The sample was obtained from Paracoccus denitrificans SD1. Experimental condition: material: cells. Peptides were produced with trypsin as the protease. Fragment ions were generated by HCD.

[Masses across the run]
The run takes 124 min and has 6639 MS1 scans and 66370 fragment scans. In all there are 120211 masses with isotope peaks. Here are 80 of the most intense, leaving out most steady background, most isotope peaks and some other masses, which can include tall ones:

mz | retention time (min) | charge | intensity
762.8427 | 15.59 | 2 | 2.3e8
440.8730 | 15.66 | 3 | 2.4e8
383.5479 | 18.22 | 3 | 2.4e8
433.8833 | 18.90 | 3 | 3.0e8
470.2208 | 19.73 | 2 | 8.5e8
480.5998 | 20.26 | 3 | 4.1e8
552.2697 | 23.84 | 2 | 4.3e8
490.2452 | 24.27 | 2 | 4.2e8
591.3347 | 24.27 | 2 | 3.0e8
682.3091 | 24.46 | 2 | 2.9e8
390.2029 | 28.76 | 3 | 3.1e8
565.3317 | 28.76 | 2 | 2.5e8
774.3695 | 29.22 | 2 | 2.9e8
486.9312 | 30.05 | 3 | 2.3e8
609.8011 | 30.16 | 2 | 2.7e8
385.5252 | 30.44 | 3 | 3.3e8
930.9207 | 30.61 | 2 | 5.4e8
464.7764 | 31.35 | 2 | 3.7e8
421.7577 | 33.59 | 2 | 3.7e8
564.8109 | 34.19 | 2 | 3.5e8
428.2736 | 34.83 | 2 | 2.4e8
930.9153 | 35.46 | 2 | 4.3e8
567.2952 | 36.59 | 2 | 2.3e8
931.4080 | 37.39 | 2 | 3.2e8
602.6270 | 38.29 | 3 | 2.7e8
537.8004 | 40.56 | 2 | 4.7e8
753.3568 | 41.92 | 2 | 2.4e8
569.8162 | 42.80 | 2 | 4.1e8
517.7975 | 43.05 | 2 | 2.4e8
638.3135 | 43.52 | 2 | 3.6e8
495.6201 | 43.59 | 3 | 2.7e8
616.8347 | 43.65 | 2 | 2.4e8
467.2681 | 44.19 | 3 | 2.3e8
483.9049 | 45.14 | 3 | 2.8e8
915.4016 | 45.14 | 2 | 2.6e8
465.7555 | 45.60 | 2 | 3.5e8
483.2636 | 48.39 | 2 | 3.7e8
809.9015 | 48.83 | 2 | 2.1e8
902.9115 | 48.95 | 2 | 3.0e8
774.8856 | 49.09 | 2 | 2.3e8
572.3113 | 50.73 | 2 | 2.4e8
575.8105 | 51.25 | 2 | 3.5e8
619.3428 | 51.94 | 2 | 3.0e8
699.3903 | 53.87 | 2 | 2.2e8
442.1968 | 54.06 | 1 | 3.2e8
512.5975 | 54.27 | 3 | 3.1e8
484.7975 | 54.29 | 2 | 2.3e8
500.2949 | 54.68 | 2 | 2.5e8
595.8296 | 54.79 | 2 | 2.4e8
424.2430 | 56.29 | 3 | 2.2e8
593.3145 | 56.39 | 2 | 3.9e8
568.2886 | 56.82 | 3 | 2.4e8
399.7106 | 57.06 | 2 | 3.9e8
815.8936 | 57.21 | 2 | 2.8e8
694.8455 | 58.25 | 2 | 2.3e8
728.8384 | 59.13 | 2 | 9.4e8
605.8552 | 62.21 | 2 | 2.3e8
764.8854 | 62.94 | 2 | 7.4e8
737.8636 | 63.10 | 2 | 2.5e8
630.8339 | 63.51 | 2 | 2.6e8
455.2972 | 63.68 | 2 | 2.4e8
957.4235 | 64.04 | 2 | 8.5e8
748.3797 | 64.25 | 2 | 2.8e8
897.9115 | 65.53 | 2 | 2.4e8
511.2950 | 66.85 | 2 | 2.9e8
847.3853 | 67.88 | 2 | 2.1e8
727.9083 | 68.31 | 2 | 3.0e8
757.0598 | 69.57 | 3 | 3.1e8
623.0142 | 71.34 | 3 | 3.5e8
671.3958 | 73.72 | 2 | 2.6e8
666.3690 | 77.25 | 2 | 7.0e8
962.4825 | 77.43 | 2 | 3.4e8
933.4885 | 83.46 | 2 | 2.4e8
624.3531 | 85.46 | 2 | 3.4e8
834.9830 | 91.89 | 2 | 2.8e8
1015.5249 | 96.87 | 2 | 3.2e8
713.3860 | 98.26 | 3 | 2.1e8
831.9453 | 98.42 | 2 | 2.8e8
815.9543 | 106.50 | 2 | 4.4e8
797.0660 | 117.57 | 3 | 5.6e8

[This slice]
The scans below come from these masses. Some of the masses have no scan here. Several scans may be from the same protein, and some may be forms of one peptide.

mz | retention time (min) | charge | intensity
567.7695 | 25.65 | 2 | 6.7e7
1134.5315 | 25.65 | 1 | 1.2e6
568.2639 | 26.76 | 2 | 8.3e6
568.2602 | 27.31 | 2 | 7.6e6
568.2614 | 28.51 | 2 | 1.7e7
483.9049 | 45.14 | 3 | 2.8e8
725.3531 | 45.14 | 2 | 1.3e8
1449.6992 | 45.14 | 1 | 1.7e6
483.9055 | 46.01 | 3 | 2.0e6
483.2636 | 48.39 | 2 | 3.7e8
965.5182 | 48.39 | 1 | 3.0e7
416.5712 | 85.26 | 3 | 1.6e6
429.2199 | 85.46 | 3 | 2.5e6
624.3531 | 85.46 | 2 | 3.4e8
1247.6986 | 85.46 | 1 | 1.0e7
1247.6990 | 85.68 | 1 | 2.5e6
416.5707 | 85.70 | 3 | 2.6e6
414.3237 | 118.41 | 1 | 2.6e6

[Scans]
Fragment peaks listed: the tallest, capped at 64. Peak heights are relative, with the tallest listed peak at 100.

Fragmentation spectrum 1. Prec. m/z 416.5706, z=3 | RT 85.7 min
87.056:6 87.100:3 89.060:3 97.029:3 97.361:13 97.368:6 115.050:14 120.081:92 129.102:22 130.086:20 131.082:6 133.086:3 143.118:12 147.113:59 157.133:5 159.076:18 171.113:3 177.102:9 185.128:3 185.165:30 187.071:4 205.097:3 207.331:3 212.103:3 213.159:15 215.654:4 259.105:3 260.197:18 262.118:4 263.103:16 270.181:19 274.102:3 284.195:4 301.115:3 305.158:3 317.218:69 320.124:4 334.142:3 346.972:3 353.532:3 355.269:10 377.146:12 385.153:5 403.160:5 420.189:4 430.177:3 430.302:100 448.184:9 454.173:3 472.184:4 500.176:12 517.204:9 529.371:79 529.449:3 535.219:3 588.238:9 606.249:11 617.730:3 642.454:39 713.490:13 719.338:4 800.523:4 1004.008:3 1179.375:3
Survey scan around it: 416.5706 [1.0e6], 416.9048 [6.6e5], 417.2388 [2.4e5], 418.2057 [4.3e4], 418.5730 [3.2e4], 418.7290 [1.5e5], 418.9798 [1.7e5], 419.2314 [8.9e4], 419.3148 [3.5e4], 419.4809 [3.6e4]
Fragment annotation:
147.113 y1
260.197 y2
317.218 y3
430.302 y4
215.654 y4 2+
529.371 y5
642.454 y6
713.490 y7
800.523 y8
115.050 b2
262.118 b3
377.146 b4
448.184 b5
535.219 b6
606.249 b7
719.338 b8
129.102 y1-H2O
130.086 y1-NH3
430.177 b5-H2O
517.204 b6-H2O
588.238 b7-H2O
87.056 a2
420.189 a5
131.082 int(AS-CO)
143.118 int(LG-CO)
157.133 int(AL-CO)
159.076 int(AS)
171.113 int(LG)
177.102 int(GF-CO)
185.128 int(AL)
185.165 int(LV-CO)
187.071 int(DA)
205.097 int(GF)
213.159 int(LV)
263.103 int(FD)
270.181 int(VLG)
274.102 int(DAS)
284.195 int(ALV)
320.124 int(GFD)
334.142 int(FDA)
120.081 imm. F
ID: GGFDASALVLGLK
Confidence: 0.99
Protein: Iminosuccinate reductase (bhcD, A1B8Z0)

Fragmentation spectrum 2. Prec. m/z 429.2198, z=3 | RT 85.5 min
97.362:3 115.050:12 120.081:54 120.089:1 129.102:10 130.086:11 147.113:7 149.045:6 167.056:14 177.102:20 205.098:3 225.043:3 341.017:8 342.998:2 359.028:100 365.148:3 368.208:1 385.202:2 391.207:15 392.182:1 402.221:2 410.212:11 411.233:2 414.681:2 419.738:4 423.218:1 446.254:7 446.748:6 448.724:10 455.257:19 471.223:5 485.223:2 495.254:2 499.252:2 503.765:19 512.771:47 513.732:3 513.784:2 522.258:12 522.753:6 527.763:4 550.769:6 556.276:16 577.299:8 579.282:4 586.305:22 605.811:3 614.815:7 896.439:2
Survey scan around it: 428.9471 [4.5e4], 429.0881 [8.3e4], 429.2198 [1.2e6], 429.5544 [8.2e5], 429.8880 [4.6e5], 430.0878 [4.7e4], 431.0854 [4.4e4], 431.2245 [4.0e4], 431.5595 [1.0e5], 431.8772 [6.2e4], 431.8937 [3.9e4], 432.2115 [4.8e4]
Fragment annotation: none made
ID: unassigned

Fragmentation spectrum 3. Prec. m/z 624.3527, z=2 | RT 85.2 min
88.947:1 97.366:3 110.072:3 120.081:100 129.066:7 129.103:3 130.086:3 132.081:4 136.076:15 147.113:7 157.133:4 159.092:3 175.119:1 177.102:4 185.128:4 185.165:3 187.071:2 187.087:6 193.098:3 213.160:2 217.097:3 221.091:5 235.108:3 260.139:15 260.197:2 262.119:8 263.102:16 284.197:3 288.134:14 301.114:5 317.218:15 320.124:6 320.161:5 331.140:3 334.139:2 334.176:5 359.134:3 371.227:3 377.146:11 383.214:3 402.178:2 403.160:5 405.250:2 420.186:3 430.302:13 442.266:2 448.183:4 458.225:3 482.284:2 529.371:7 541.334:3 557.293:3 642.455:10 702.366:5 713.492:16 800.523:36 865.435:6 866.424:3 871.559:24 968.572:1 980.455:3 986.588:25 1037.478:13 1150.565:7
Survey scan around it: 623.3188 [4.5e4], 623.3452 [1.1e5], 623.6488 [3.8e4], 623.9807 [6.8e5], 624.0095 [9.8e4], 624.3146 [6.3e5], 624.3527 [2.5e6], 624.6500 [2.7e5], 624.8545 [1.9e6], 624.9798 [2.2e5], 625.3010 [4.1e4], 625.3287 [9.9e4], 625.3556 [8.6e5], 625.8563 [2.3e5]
Same neutral mass as scan 1, at another charge and at about the same time. The peaks in common include that scan's y1, y2, y3, y4, y5, y6, y7 and y8.
Fragment annotation:
147.113 y1
260.197 y2
317.218 y3
430.302 y4
529.371 y5
642.455 y6
713.492 y7
800.523 y8
871.559 y9
986.588 y10
262.119 b3
377.146 b4
448.183 b5
129.103 y1-H2O
130.086 y1-NH3
968.572 y10-H2O
359.134 b4-H2O
420.186 a5
157.133 int(AL-CO)
185.128 int(AL)
185.165 int(LV-CO)
187.071 int(DA)
213.160 int(LV)
235.108 int(FD-CO)
263.102 int(FD)
284.197 int(ALV)
320.124 int(GFD)
334.139 int(FDA)
371.227 int(SALV)
120.081 imm. F
ID: GGFDASALVLGLK
Confidence: 0.99
Protein: Iminosuccinate reductase (bhcD, A1B8Z0)

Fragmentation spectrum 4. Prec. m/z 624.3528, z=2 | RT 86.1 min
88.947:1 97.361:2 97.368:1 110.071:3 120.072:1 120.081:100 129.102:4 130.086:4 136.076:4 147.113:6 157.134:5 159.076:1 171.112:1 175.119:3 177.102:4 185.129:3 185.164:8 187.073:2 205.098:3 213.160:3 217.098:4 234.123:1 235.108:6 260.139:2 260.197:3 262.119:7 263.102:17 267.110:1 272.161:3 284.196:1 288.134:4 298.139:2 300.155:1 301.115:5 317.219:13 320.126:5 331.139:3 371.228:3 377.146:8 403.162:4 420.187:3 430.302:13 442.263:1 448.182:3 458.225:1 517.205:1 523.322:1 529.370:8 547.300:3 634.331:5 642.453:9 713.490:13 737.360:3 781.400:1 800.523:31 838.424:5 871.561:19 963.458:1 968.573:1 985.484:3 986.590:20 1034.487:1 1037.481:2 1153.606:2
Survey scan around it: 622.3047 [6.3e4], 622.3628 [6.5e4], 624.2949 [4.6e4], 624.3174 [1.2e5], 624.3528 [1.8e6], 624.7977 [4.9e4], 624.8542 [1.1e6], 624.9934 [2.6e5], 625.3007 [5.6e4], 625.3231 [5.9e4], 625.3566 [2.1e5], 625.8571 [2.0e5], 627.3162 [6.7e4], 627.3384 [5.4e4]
Same precursor as scan 3. Recurring here: that scan's y3, y4, y5, y6, y7, y8, y9 and y10.
Fragment annotation:
147.113 y1
260.197 y2
317.219 y3
430.302 y4
529.370 y5
642.453 y6
713.490 y7
800.523 y8
871.561 y9
986.590 y10
262.119 b3
377.146 b4
448.182 b5
129.102 y1-H2O
130.086 y1-NH3
968.573 y10-H2O
517.205 b6-H2O
234.123 a3
420.187 a5
157.134 int(AL-CO)
159.076 int(AS)
171.112 int(LG)
177.102 int(GF-CO)
185.129 int(AL)
185.164 int(LV-CO)
187.073 int(DA)
205.098 int(GF)
213.160 int(LV)
272.161 int(SAL)
284.196 int(ALV)
320.126 int(GFD)
371.228 int(SALV)
120.081 imm. F
ID: GGFDASALVLGLK
Confidence: 0.99
Protein: Iminosuccinate reductase (bhcD, A1B8Z0)
Probable co-eluting peptide: FDFGFSGIMAR, charge 2, m/z 624.30; its peaks: y1 175.119, b2 263.102, y5 547.300, y6 634.331, y7 781.400, y8 838.424

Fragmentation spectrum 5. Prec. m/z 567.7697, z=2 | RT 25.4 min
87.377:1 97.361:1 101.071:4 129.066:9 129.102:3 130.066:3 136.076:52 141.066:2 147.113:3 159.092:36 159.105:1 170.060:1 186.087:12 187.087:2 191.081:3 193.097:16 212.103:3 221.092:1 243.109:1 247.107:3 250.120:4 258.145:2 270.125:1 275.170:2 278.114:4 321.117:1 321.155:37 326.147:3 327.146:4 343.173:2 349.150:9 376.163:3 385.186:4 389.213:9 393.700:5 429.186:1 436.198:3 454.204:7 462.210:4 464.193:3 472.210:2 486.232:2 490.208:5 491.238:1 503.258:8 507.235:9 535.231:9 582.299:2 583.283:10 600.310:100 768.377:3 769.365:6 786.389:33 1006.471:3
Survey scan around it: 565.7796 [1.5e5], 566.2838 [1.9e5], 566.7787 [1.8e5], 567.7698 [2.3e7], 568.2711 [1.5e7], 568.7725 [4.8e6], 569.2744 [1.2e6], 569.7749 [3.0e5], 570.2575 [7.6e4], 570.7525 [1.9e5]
Fragment annotation:
147.113 y1
275.170 y2
389.213 y3
503.258 y4
600.310 y5
786.389 y6
393.700 y6 2+
1006.471 y8
129.066 b2
186.087 b3
349.150 b4
535.231 b5
129.102 y1-H2O
258.145 y2-NH3
486.232 y4-NH3
583.283 y5-NH3
769.365 y6-NH3
385.186 y6-NH3 2+
101.071 a2
321.155 a4
507.235 a5
193.097 int(GY-CO)
212.103 int(PN)
221.092 int(GY)
243.109 int(NQ)
278.114 int(GGY)
326.147 int(PNN)
454.204 int(PNNQ)
464.193 int(GGYW)
136.076 imm. Y
159.092 imm. W
ID: AGGYWPNNQK
Confidence: 0.99
Protein: Iminosuccinate reductase (bhcD, A1B8Z0)

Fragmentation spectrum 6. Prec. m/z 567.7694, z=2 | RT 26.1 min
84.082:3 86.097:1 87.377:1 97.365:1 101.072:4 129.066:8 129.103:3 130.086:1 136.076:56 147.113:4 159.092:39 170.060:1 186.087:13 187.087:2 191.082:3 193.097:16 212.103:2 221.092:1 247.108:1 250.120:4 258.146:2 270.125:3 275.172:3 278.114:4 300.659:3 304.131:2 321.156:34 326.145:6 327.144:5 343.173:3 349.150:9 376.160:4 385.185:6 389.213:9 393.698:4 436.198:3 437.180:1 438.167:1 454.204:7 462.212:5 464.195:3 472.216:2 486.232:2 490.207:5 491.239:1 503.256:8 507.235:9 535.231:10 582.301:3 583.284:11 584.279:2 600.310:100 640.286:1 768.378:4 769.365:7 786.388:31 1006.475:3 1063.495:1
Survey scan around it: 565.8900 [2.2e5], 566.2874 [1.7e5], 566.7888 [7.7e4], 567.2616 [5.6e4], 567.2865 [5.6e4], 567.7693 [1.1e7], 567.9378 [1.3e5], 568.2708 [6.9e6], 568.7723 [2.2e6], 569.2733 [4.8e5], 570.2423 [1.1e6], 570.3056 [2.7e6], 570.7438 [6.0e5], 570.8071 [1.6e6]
The same precursor as scan 5. Recurring here: scan 5's y1, y2, y3, y4, y5, y6, y6 2+ and y8.
Fragment annotation:
147.113 y1
275.172 y2
389.213 y3
503.256 y4
600.310 y5
300.659 y5 2+
786.388 y6
393.698 y6 2+
1006.475 y8
1063.495 y9
129.066 b2
186.087 b3
349.150 b4
535.231 b5
129.103 y1-H2O
130.086 y1-NH3
258.146 y2-NH3
486.232 y4-NH3
583.284 y5-NH3
769.365 y6-NH3
385.185 y6-NH3 2+
101.072 a2
321.156 a4
507.235 a5
193.097 int(GY-CO)
212.103 int(PN)
221.092 int(GY)
278.114 int(GGY)
326.145 int(PNN)
454.204 int(PNNQ)
464.195 int(GGYW)
84.082 imm. K-NH3
136.076 imm. Y
159.092 imm. W
ID: AGGYWPNNQK
Confidence: 0.99
Protein: Iminosuccinate reductase (bhcD, A1B8Z0)

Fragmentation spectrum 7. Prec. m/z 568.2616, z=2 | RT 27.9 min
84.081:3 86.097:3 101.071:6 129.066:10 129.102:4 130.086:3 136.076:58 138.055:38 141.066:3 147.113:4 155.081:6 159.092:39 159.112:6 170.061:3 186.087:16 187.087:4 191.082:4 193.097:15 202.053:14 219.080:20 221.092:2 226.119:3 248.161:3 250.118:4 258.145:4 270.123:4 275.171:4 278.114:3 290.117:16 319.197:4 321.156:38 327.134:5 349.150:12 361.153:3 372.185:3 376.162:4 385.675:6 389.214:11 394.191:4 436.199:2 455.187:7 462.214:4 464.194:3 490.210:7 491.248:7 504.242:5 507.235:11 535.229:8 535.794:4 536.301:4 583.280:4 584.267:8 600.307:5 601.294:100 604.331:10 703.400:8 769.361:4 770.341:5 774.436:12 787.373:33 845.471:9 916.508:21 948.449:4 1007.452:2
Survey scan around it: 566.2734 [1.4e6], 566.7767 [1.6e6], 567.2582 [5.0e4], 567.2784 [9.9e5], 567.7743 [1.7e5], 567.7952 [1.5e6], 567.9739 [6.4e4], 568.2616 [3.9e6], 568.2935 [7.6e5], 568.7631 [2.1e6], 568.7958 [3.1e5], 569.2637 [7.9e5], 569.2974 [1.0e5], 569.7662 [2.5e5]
Relative to scan 5, this peptide measures about 0.98 Da heavier. The peaks in common include scan 5's b2, b3, b4, b5, y1, y2 and y3. Shifted by that mass, divided by the ion's charge: scan 5's y4 to 504.242, y5 to 601.294, y6 to 787.373, y6 2+ to 394.191, y8 to 1007.452.
Fragment annotation:
147.113 y1
275.171 y2
389.214 y3
504.242 y4
601.294 y5
787.373 y6
394.191 y6 2+
1007.452 y8
129.066 b2
186.087 b3
349.150 b4
535.229 b5
129.102 y1-H2O
130.086 y1-NH3
258.145 y2-NH3
372.185 y3-NH3
584.267 y5-NH3
770.341 y6-NH3
385.675 y6-NH3 2+
101.071 a2
321.156 a4
507.235 a5
193.097 int(GY-CO)
221.092 int(GY)
278.114 int(GGY)
455.187 int(PN[+0.9840]NQ)
464.194 int(GGYW)
84.081 imm. K-NH3
136.076 imm. Y
159.092 imm. W
ID: AGGYWPN[+0.9840]NQK
Confidence: 0.98
Protein: Iminosuccinate reductase (bhcD, A1B8Z0)

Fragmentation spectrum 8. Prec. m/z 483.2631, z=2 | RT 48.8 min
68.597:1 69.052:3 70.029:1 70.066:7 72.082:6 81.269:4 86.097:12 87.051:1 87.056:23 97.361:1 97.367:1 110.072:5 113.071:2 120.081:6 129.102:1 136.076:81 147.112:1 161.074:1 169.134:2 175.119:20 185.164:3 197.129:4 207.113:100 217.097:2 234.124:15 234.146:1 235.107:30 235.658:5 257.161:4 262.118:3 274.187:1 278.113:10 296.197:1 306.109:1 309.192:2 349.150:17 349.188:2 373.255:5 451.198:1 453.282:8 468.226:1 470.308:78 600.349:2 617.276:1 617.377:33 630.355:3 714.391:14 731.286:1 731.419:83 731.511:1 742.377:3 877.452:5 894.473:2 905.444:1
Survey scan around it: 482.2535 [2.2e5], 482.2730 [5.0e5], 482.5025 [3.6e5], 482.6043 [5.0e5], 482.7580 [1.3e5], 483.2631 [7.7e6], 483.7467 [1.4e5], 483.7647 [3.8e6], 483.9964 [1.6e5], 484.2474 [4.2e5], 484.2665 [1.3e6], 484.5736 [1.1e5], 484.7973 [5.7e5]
Fragment annotation:
175.119 y1
274.187 y2
373.255 y3
470.308 y4
235.658 y4 2+
617.377 y5
309.192 y5 2+
731.419 y6
235.107 b2
349.150 b3
257.161 y2-NH3
453.282 y4-NH3
600.349 y5-NH3
714.391 y6-NH3
877.452 y7-NH3
217.097 b2-H2O
207.113 a2
169.134 int(PV-CO)
197.129 int(PV)
234.124 int(NF-CO)
262.118 int(NF)
278.113 int(YN)
296.197 int(PVV)
70.066 imm. P
72.082 imm. V
87.056 imm. N
120.081 imm. F
136.076 imm. Y
ID: AYNFPVVR
Confidence: 0.99
Protein: Iminosuccinate reductase (bhcD, A1B8Z0)

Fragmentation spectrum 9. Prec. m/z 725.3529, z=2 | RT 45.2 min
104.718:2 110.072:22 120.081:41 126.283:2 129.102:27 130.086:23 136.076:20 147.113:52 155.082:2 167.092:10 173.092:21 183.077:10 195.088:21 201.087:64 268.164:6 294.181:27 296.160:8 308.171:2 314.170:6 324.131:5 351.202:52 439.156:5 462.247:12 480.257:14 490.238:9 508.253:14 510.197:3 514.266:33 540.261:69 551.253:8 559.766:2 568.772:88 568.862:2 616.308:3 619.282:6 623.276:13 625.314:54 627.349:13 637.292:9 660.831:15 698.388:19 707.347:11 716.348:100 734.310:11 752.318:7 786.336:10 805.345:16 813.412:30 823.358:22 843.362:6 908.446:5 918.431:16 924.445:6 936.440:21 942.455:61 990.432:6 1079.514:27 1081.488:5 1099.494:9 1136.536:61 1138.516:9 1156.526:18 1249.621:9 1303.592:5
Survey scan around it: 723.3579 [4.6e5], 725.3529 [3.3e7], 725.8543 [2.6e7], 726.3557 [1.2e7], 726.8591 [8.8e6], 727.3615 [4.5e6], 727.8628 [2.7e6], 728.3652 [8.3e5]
Fragment annotation:
147.113 y1
294.181 y2
351.202 y3
514.266 y4
627.349 y5
698.388 y6
813.412 y7
942.455 y8
1079.514 y9
540.261 y9 2+
1136.536 y10
568.772 y10 2+
1249.621 y11
625.314 y11 2+
660.831 y12 2+
201.087 b2
314.170 b3
508.253 b5
637.292 b6
752.318 b7
823.358 b8
936.440 b9
1156.526 b11
1303.592 b12
129.102 y1-H2O
130.086 y1-NH3
924.445 y8-H2O
559.766 y10-H2O 2+
616.308 y11-H2O 2+
183.077 b2-H2O
296.160 b3-H2O
490.238 b5-H2O
619.282 b6-H2O
734.310 b7-H2O
805.345 b8-H2O
918.431 b9-H2O
1081.488 b10-H2O
1138.516 b11-H2O
173.092 a2
480.257 a5
908.446 a9
716.348 p-H2O 2+
167.092 int(GH-CO)
195.088 int(GH)
308.171 int(IGH)
324.131 int(GHE)
439.156 int(GHED)
110.072 imm. H
120.081 imm. F
136.076 imm. Y
ID: EAIGHEDALYGFK
Confidence: 0.99
Protein: Iminosuccinate reductase (bhcD, A1B8Z0)

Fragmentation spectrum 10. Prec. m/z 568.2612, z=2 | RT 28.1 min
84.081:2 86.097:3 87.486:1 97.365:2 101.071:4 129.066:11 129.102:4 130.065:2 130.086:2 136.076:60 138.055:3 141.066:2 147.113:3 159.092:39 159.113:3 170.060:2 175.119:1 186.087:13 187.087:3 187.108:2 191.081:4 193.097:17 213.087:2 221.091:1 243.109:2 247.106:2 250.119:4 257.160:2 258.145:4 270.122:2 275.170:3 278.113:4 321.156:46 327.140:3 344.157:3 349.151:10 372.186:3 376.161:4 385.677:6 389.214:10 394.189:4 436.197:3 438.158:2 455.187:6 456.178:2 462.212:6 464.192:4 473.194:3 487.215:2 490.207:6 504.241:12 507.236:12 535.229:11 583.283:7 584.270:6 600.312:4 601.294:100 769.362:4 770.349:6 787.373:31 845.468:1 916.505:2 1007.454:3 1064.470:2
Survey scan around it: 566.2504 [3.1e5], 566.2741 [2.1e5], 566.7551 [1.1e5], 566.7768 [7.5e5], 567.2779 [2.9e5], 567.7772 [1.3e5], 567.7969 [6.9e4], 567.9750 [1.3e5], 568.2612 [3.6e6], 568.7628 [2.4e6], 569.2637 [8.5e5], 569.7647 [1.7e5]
Same precursor as scan 7 and at about the same time. The peaks in common include that scan's y1, y2, y3, y4, y5, y6, y6 2+ and y8.
Fragment annotation:
147.113 y1
275.170 y2
389.214 y3
504.241 y4
601.294 y5
787.373 y6
394.189 y6 2+
1007.454 y8
1064.470 y9
129.066 b2
186.087 b3
349.151 b4
535.229 b5
129.102 y1-H2O
130.086 y1-NH3
257.160 y2-H2O
258.145 y2-NH3
372.186 y3-NH3
487.215 y4-NH3
584.270 y5-NH3
770.349 y6-NH3
385.677 y6-NH3 2+
101.071 a2
321.156 a4
507.236 a5
193.097 int(GY-CO)
213.087 int(PN[+0.9840])
221.091 int(GY)
243.109 int(NQ)
278.113 int(GGY)
455.187 int(PN[+0.9840]NQ)
464.192 int(GGYW)
84.081 imm. K-NH3
136.076 imm. Y
159.092 imm. W
ID: AGGYWPN[+0.9840]NQK
Confidence: 0.95
Protein: Iminosuccinate reductase (bhcD, A1B8Z0)

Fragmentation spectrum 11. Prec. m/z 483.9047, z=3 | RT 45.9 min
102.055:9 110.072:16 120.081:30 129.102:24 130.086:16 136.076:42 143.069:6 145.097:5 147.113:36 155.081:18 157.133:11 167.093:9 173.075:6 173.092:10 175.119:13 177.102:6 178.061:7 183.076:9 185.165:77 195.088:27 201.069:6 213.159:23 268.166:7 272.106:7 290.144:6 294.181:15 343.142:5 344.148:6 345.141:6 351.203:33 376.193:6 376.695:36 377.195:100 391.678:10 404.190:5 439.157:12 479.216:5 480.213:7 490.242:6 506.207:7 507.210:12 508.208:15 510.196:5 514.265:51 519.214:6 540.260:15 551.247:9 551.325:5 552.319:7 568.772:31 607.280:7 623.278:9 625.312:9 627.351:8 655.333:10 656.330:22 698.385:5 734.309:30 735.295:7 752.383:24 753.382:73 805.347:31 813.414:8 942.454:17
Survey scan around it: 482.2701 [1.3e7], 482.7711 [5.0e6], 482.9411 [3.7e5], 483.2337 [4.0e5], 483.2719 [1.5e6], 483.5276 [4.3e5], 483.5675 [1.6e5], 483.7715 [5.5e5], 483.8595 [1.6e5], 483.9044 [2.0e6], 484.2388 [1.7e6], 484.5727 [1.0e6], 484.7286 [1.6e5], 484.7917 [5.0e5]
Same neutral mass as scan 9, at another charge. The peaks in common include scan 9's y4, y5, y6, y7, y8, y9 2+, y10 2+ and y11 2+.
Fragment annotation:
147.113 y1
294.181 y2
351.203 y3
514.265 y4
627.351 y5
698.385 y6
813.414 y7
942.454 y8
540.260 y9 2+
568.772 y10 2+
625.312 y11 2+
129.102 y1-H2O
130.086 y1-NH3
183.076 b2-H2O
490.242 b5-H2O
734.309 b7-H2O
805.347 b8-H2O
102.055 a1
173.092 a2
439.157 int(GHED)
110.072 imm. H
120.081 imm. F
136.076 imm. Y
ID: EAIGHEDALYGFK
Confidence: 0.99
Protein: Iminosuccinate reductase (bhcD, A1B8Z0)

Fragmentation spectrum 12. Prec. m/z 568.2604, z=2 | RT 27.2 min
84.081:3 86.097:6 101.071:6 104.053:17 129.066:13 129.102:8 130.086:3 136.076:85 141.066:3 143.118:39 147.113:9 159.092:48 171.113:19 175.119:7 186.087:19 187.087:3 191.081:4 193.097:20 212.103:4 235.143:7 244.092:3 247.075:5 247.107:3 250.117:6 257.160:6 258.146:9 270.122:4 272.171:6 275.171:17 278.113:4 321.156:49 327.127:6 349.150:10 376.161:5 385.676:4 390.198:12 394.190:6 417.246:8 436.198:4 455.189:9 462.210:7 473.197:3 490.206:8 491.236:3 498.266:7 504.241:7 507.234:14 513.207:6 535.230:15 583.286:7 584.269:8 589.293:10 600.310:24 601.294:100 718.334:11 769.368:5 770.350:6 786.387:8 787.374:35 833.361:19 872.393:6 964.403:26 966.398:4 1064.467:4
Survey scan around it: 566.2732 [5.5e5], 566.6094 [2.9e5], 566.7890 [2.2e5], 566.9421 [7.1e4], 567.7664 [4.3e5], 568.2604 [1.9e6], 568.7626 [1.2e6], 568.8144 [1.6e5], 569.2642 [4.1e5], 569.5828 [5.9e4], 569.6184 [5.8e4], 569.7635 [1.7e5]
Same precursor as scan 10. A modification may sit on another residue here, which would move the fragments between the two sites. Recurring here: that scan's b4, b5, y1, y2, y4, y5, y6 and y6 2+.
Fragment annotation:
147.113 y1
275.171 y2
390.198 y3
504.241 y4
601.294 y5
787.374 y6
394.190 y6 2+
129.066 b2
186.087 b3
349.150 b4
535.230 b5
129.102 y1-H2O
130.086 y1-NH3
257.160 y2-H2O
258.146 y2-NH3
584.269 y5-NH3
770.350 y6-NH3
385.676 y6-NH3 2+
101.071 a2
321.156 a4
507.234 a5
212.103 int(PN)
244.092 int(N[+0.9840]Q)
278.113 int(GGY)
327.127 int(PNN[+0.9840])
455.189 int(PNN[+0.9840]Q)
513.207 int(WPNN[+0.9840])
84.081 imm. K-NH3
136.076 imm. Y
159.092 imm. W
ID: AGGYWPNN[+0.9840]QK
Confidence: 0.98
Protein: Iminosuccinate reductase (bhcD, A1B8Z0)

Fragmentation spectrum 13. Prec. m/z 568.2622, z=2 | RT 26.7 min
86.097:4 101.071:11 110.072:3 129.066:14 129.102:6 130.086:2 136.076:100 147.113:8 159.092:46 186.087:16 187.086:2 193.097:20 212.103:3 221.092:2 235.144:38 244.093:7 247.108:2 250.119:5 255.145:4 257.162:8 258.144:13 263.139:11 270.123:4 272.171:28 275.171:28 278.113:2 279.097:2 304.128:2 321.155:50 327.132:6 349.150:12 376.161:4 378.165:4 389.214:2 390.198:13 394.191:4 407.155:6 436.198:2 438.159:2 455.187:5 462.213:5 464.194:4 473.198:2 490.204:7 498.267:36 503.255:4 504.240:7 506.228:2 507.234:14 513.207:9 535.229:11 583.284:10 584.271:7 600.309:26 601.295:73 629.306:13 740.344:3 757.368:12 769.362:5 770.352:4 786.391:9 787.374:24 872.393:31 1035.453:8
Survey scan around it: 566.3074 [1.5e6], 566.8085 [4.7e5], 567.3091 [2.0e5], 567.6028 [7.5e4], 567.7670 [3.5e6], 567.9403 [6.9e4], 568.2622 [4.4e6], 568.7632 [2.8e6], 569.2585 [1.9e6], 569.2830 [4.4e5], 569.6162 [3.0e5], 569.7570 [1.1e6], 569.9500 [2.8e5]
The same precursor as scan 7. A modification may sit on another residue here, which would move the fragments between the two sites. Shared peaks include that scan's b4, b5, y1, y2, y4, y5, y6 and y6 2+.
Fragment annotation:
147.113 y1
275.171 y2
390.198 y3
504.240 y4
601.295 y5
787.374 y6
394.191 y6 2+
129.066 b2
186.087 b3
349.150 b4
535.229 b5
129.102 y1-H2O
130.086 y1-NH3
257.162 y2-H2O
258.144 y2-NH3
584.271 y5-NH3
770.352 y6-NH3
101.071 a2
321.155 a4
507.234 a5
193.097 int(GY-CO)
212.103 int(PN)
221.092 int(GY)
244.093 int(N[+0.9840]Q)
278.113 int(GGY)
327.132 int(PNN[+0.9840])
455.187 int(PNN[+0.9840]Q)
464.194 int(GGYW)
513.207 int(WPNN[+0.9840])
136.076 imm. Y
159.092 imm. W
ID: AGGYWPNN[+0.9840]QK
Confidence: 0.90
Lower-ranked matches: AGGYWPN[+0.9840]NQK (confidence 0.10)
Protein: Iminosuccinate reductase (bhcD, A1B8Z0)

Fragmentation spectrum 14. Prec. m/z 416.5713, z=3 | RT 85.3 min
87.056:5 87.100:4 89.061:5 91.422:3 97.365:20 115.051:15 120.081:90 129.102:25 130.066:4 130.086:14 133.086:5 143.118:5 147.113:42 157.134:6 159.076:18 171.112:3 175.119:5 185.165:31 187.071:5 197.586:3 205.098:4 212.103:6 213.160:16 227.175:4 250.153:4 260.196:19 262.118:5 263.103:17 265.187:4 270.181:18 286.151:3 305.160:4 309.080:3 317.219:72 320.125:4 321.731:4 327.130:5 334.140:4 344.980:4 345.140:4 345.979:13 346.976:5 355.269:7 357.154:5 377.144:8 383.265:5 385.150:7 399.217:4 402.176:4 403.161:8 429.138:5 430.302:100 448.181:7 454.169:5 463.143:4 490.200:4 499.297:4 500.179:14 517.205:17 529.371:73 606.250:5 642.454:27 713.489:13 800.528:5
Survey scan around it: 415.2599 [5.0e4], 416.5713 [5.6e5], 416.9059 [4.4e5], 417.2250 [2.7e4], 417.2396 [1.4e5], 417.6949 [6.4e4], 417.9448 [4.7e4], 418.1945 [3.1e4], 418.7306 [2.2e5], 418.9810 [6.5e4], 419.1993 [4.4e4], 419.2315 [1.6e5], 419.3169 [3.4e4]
Same neutral mass as scan 4, at another charge. The peaks in common include that scan's y1, y2, y3, y4, y5, y6, y7 and y8.
Fragment annotation:
147.113 y1
260.196 y2
317.219 y3
430.302 y4
529.371 y5
265.187 y5 2+
642.454 y6
321.731 y6 2+
713.489 y7
800.528 y8
115.051 b2
262.118 b3
377.144 b4
448.181 b5
606.250 b7
129.102 y1-H2O
130.086 y1-NH3
517.205 b6-H2O
87.056 a2
143.118 int(LG-CO)
159.076 int(AS)
171.112 int(LG)
185.165 int(LV-CO)
187.071 int(DA)
205.098 int(GF)
213.160 int(LV)
263.103 int(FD)
270.181 int(VLG)
320.125 int(GFD)
334.140 int(FDA)
345.140 int(DASA)
383.265 int(LVLG)
120.081 imm. F
ID: GGFDASALVLGLK
Confidence: 0.99
Protein: Iminosuccinate reductase (bhcD, A1B8Z0)

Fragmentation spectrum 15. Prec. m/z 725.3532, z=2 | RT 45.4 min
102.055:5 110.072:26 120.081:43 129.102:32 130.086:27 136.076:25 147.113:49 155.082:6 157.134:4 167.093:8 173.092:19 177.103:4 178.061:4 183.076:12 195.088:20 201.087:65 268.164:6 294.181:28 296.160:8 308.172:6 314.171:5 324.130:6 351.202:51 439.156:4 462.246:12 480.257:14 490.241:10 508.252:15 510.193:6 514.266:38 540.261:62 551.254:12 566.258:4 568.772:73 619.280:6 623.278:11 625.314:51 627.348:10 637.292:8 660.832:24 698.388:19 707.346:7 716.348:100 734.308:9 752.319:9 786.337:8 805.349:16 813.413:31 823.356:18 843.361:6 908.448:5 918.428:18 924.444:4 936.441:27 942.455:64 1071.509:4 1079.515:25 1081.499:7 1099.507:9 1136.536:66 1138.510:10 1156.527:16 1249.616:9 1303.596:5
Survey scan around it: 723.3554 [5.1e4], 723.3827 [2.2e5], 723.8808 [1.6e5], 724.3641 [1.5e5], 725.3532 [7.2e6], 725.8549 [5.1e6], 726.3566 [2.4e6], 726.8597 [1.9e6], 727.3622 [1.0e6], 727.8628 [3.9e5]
Same neutral mass as scan 11, in a different charge state. Recurring here: that scan's y4, y5, y6, y7, y8, y9 2+, y10 2+ and y11 2+.
Fragment annotation:
147.113 y1
294.181 y2
351.202 y3
514.266 y4
627.348 y5
698.388 y6
813.413 y7
942.455 y8
1079.515 y9
540.261 y9 2+
1136.536 y10
568.772 y10 2+
1249.616 y11
625.314 y11 2+
660.832 y12 2+
201.087 b2
314.171 b3
508.252 b5
637.292 b6
752.319 b7
823.356 b8
936.441 b9
1099.507 b10
1156.527 b11
1303.596 b12
129.102 y1-H2O
130.086 y1-NH3
924.444 y8-H2O
183.076 b2-H2O
296.160 b3-H2O
490.241 b5-H2O
619.280 b6-H2O
734.308 b7-H2O
805.349 b8-H2O
918.428 b9-H2O
1081.499 b10-H2O
1138.510 b11-H2O
102.055 a1
173.092 a2
480.257 a5
908.448 a9
1071.509 a10
716.348 p-H2O 2+
167.093 int(GH-CO)
195.088 int(GH)
308.172 int(IGH)
324.130 int(GHE)
439.156 int(GHED)
110.072 imm. H
120.081 imm. F
136.076 imm. Y
ID: EAIGHEDALYGFK
Confidence: 0.99
Protein: Iminosuccinate reductase (bhcD, A1B8Z0)

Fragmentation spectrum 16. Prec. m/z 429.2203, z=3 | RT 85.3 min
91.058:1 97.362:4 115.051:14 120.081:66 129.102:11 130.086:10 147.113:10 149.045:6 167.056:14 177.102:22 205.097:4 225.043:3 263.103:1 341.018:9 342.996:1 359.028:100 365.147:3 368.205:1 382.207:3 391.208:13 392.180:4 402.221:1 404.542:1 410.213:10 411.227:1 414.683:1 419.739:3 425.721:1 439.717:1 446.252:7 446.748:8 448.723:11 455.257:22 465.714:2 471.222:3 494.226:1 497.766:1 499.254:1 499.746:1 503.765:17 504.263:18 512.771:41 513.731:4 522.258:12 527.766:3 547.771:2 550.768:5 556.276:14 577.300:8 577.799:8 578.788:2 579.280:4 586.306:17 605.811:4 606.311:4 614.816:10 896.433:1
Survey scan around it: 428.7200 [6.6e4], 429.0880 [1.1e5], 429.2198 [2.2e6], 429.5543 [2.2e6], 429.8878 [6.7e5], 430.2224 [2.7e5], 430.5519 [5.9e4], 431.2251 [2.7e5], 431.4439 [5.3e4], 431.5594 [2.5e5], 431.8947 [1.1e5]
Fragment annotation: none made
ID: unidentified

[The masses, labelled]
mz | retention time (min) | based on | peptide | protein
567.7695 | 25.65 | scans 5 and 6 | AGGYWPNNQK | bhcD
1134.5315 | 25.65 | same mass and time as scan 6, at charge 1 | AGGYWPNNQK | bhcD
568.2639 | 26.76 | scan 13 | AGGYWPNN[+0.9840]QK (site uncertain) | bhcD
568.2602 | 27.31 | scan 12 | AGGYWPNN[+0.9840]QK | bhcD
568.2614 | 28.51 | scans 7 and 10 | AGGYWPN[+0.9840]NQK | bhcD
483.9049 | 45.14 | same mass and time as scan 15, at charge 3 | EAIGHEDALYGFK | bhcD
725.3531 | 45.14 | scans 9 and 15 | EAIGHEDALYGFK | bhcD
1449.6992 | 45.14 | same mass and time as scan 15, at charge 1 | EAIGHEDALYGFK | bhcD
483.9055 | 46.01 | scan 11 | EAIGHEDALYGFK | bhcD
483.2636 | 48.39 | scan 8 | AYNFPVVR | bhcD
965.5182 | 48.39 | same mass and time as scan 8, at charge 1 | AYNFPVVR | bhcD
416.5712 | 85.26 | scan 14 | GGFDASALVLGLK | bhcD
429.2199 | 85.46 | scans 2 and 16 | unknown | -
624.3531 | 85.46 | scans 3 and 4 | GGFDASALVLGLK | bhcD
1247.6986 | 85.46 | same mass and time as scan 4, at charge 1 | GGFDASALVLGLK | bhcD
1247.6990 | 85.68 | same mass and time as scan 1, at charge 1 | GGFDASALVLGLK | bhcD
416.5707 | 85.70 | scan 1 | GGFDASALVLGLK | bhcD
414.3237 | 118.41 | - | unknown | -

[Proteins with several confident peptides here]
- Scans 1, 3, 4, 5, 6, 7, 8, 9, 10, 11, 12, 13, 14 and 15: 4 peptides of Iminosuccinate reductase (bhcD, A1B8Z0). These scans cover residues 34-77 of its 320 residues.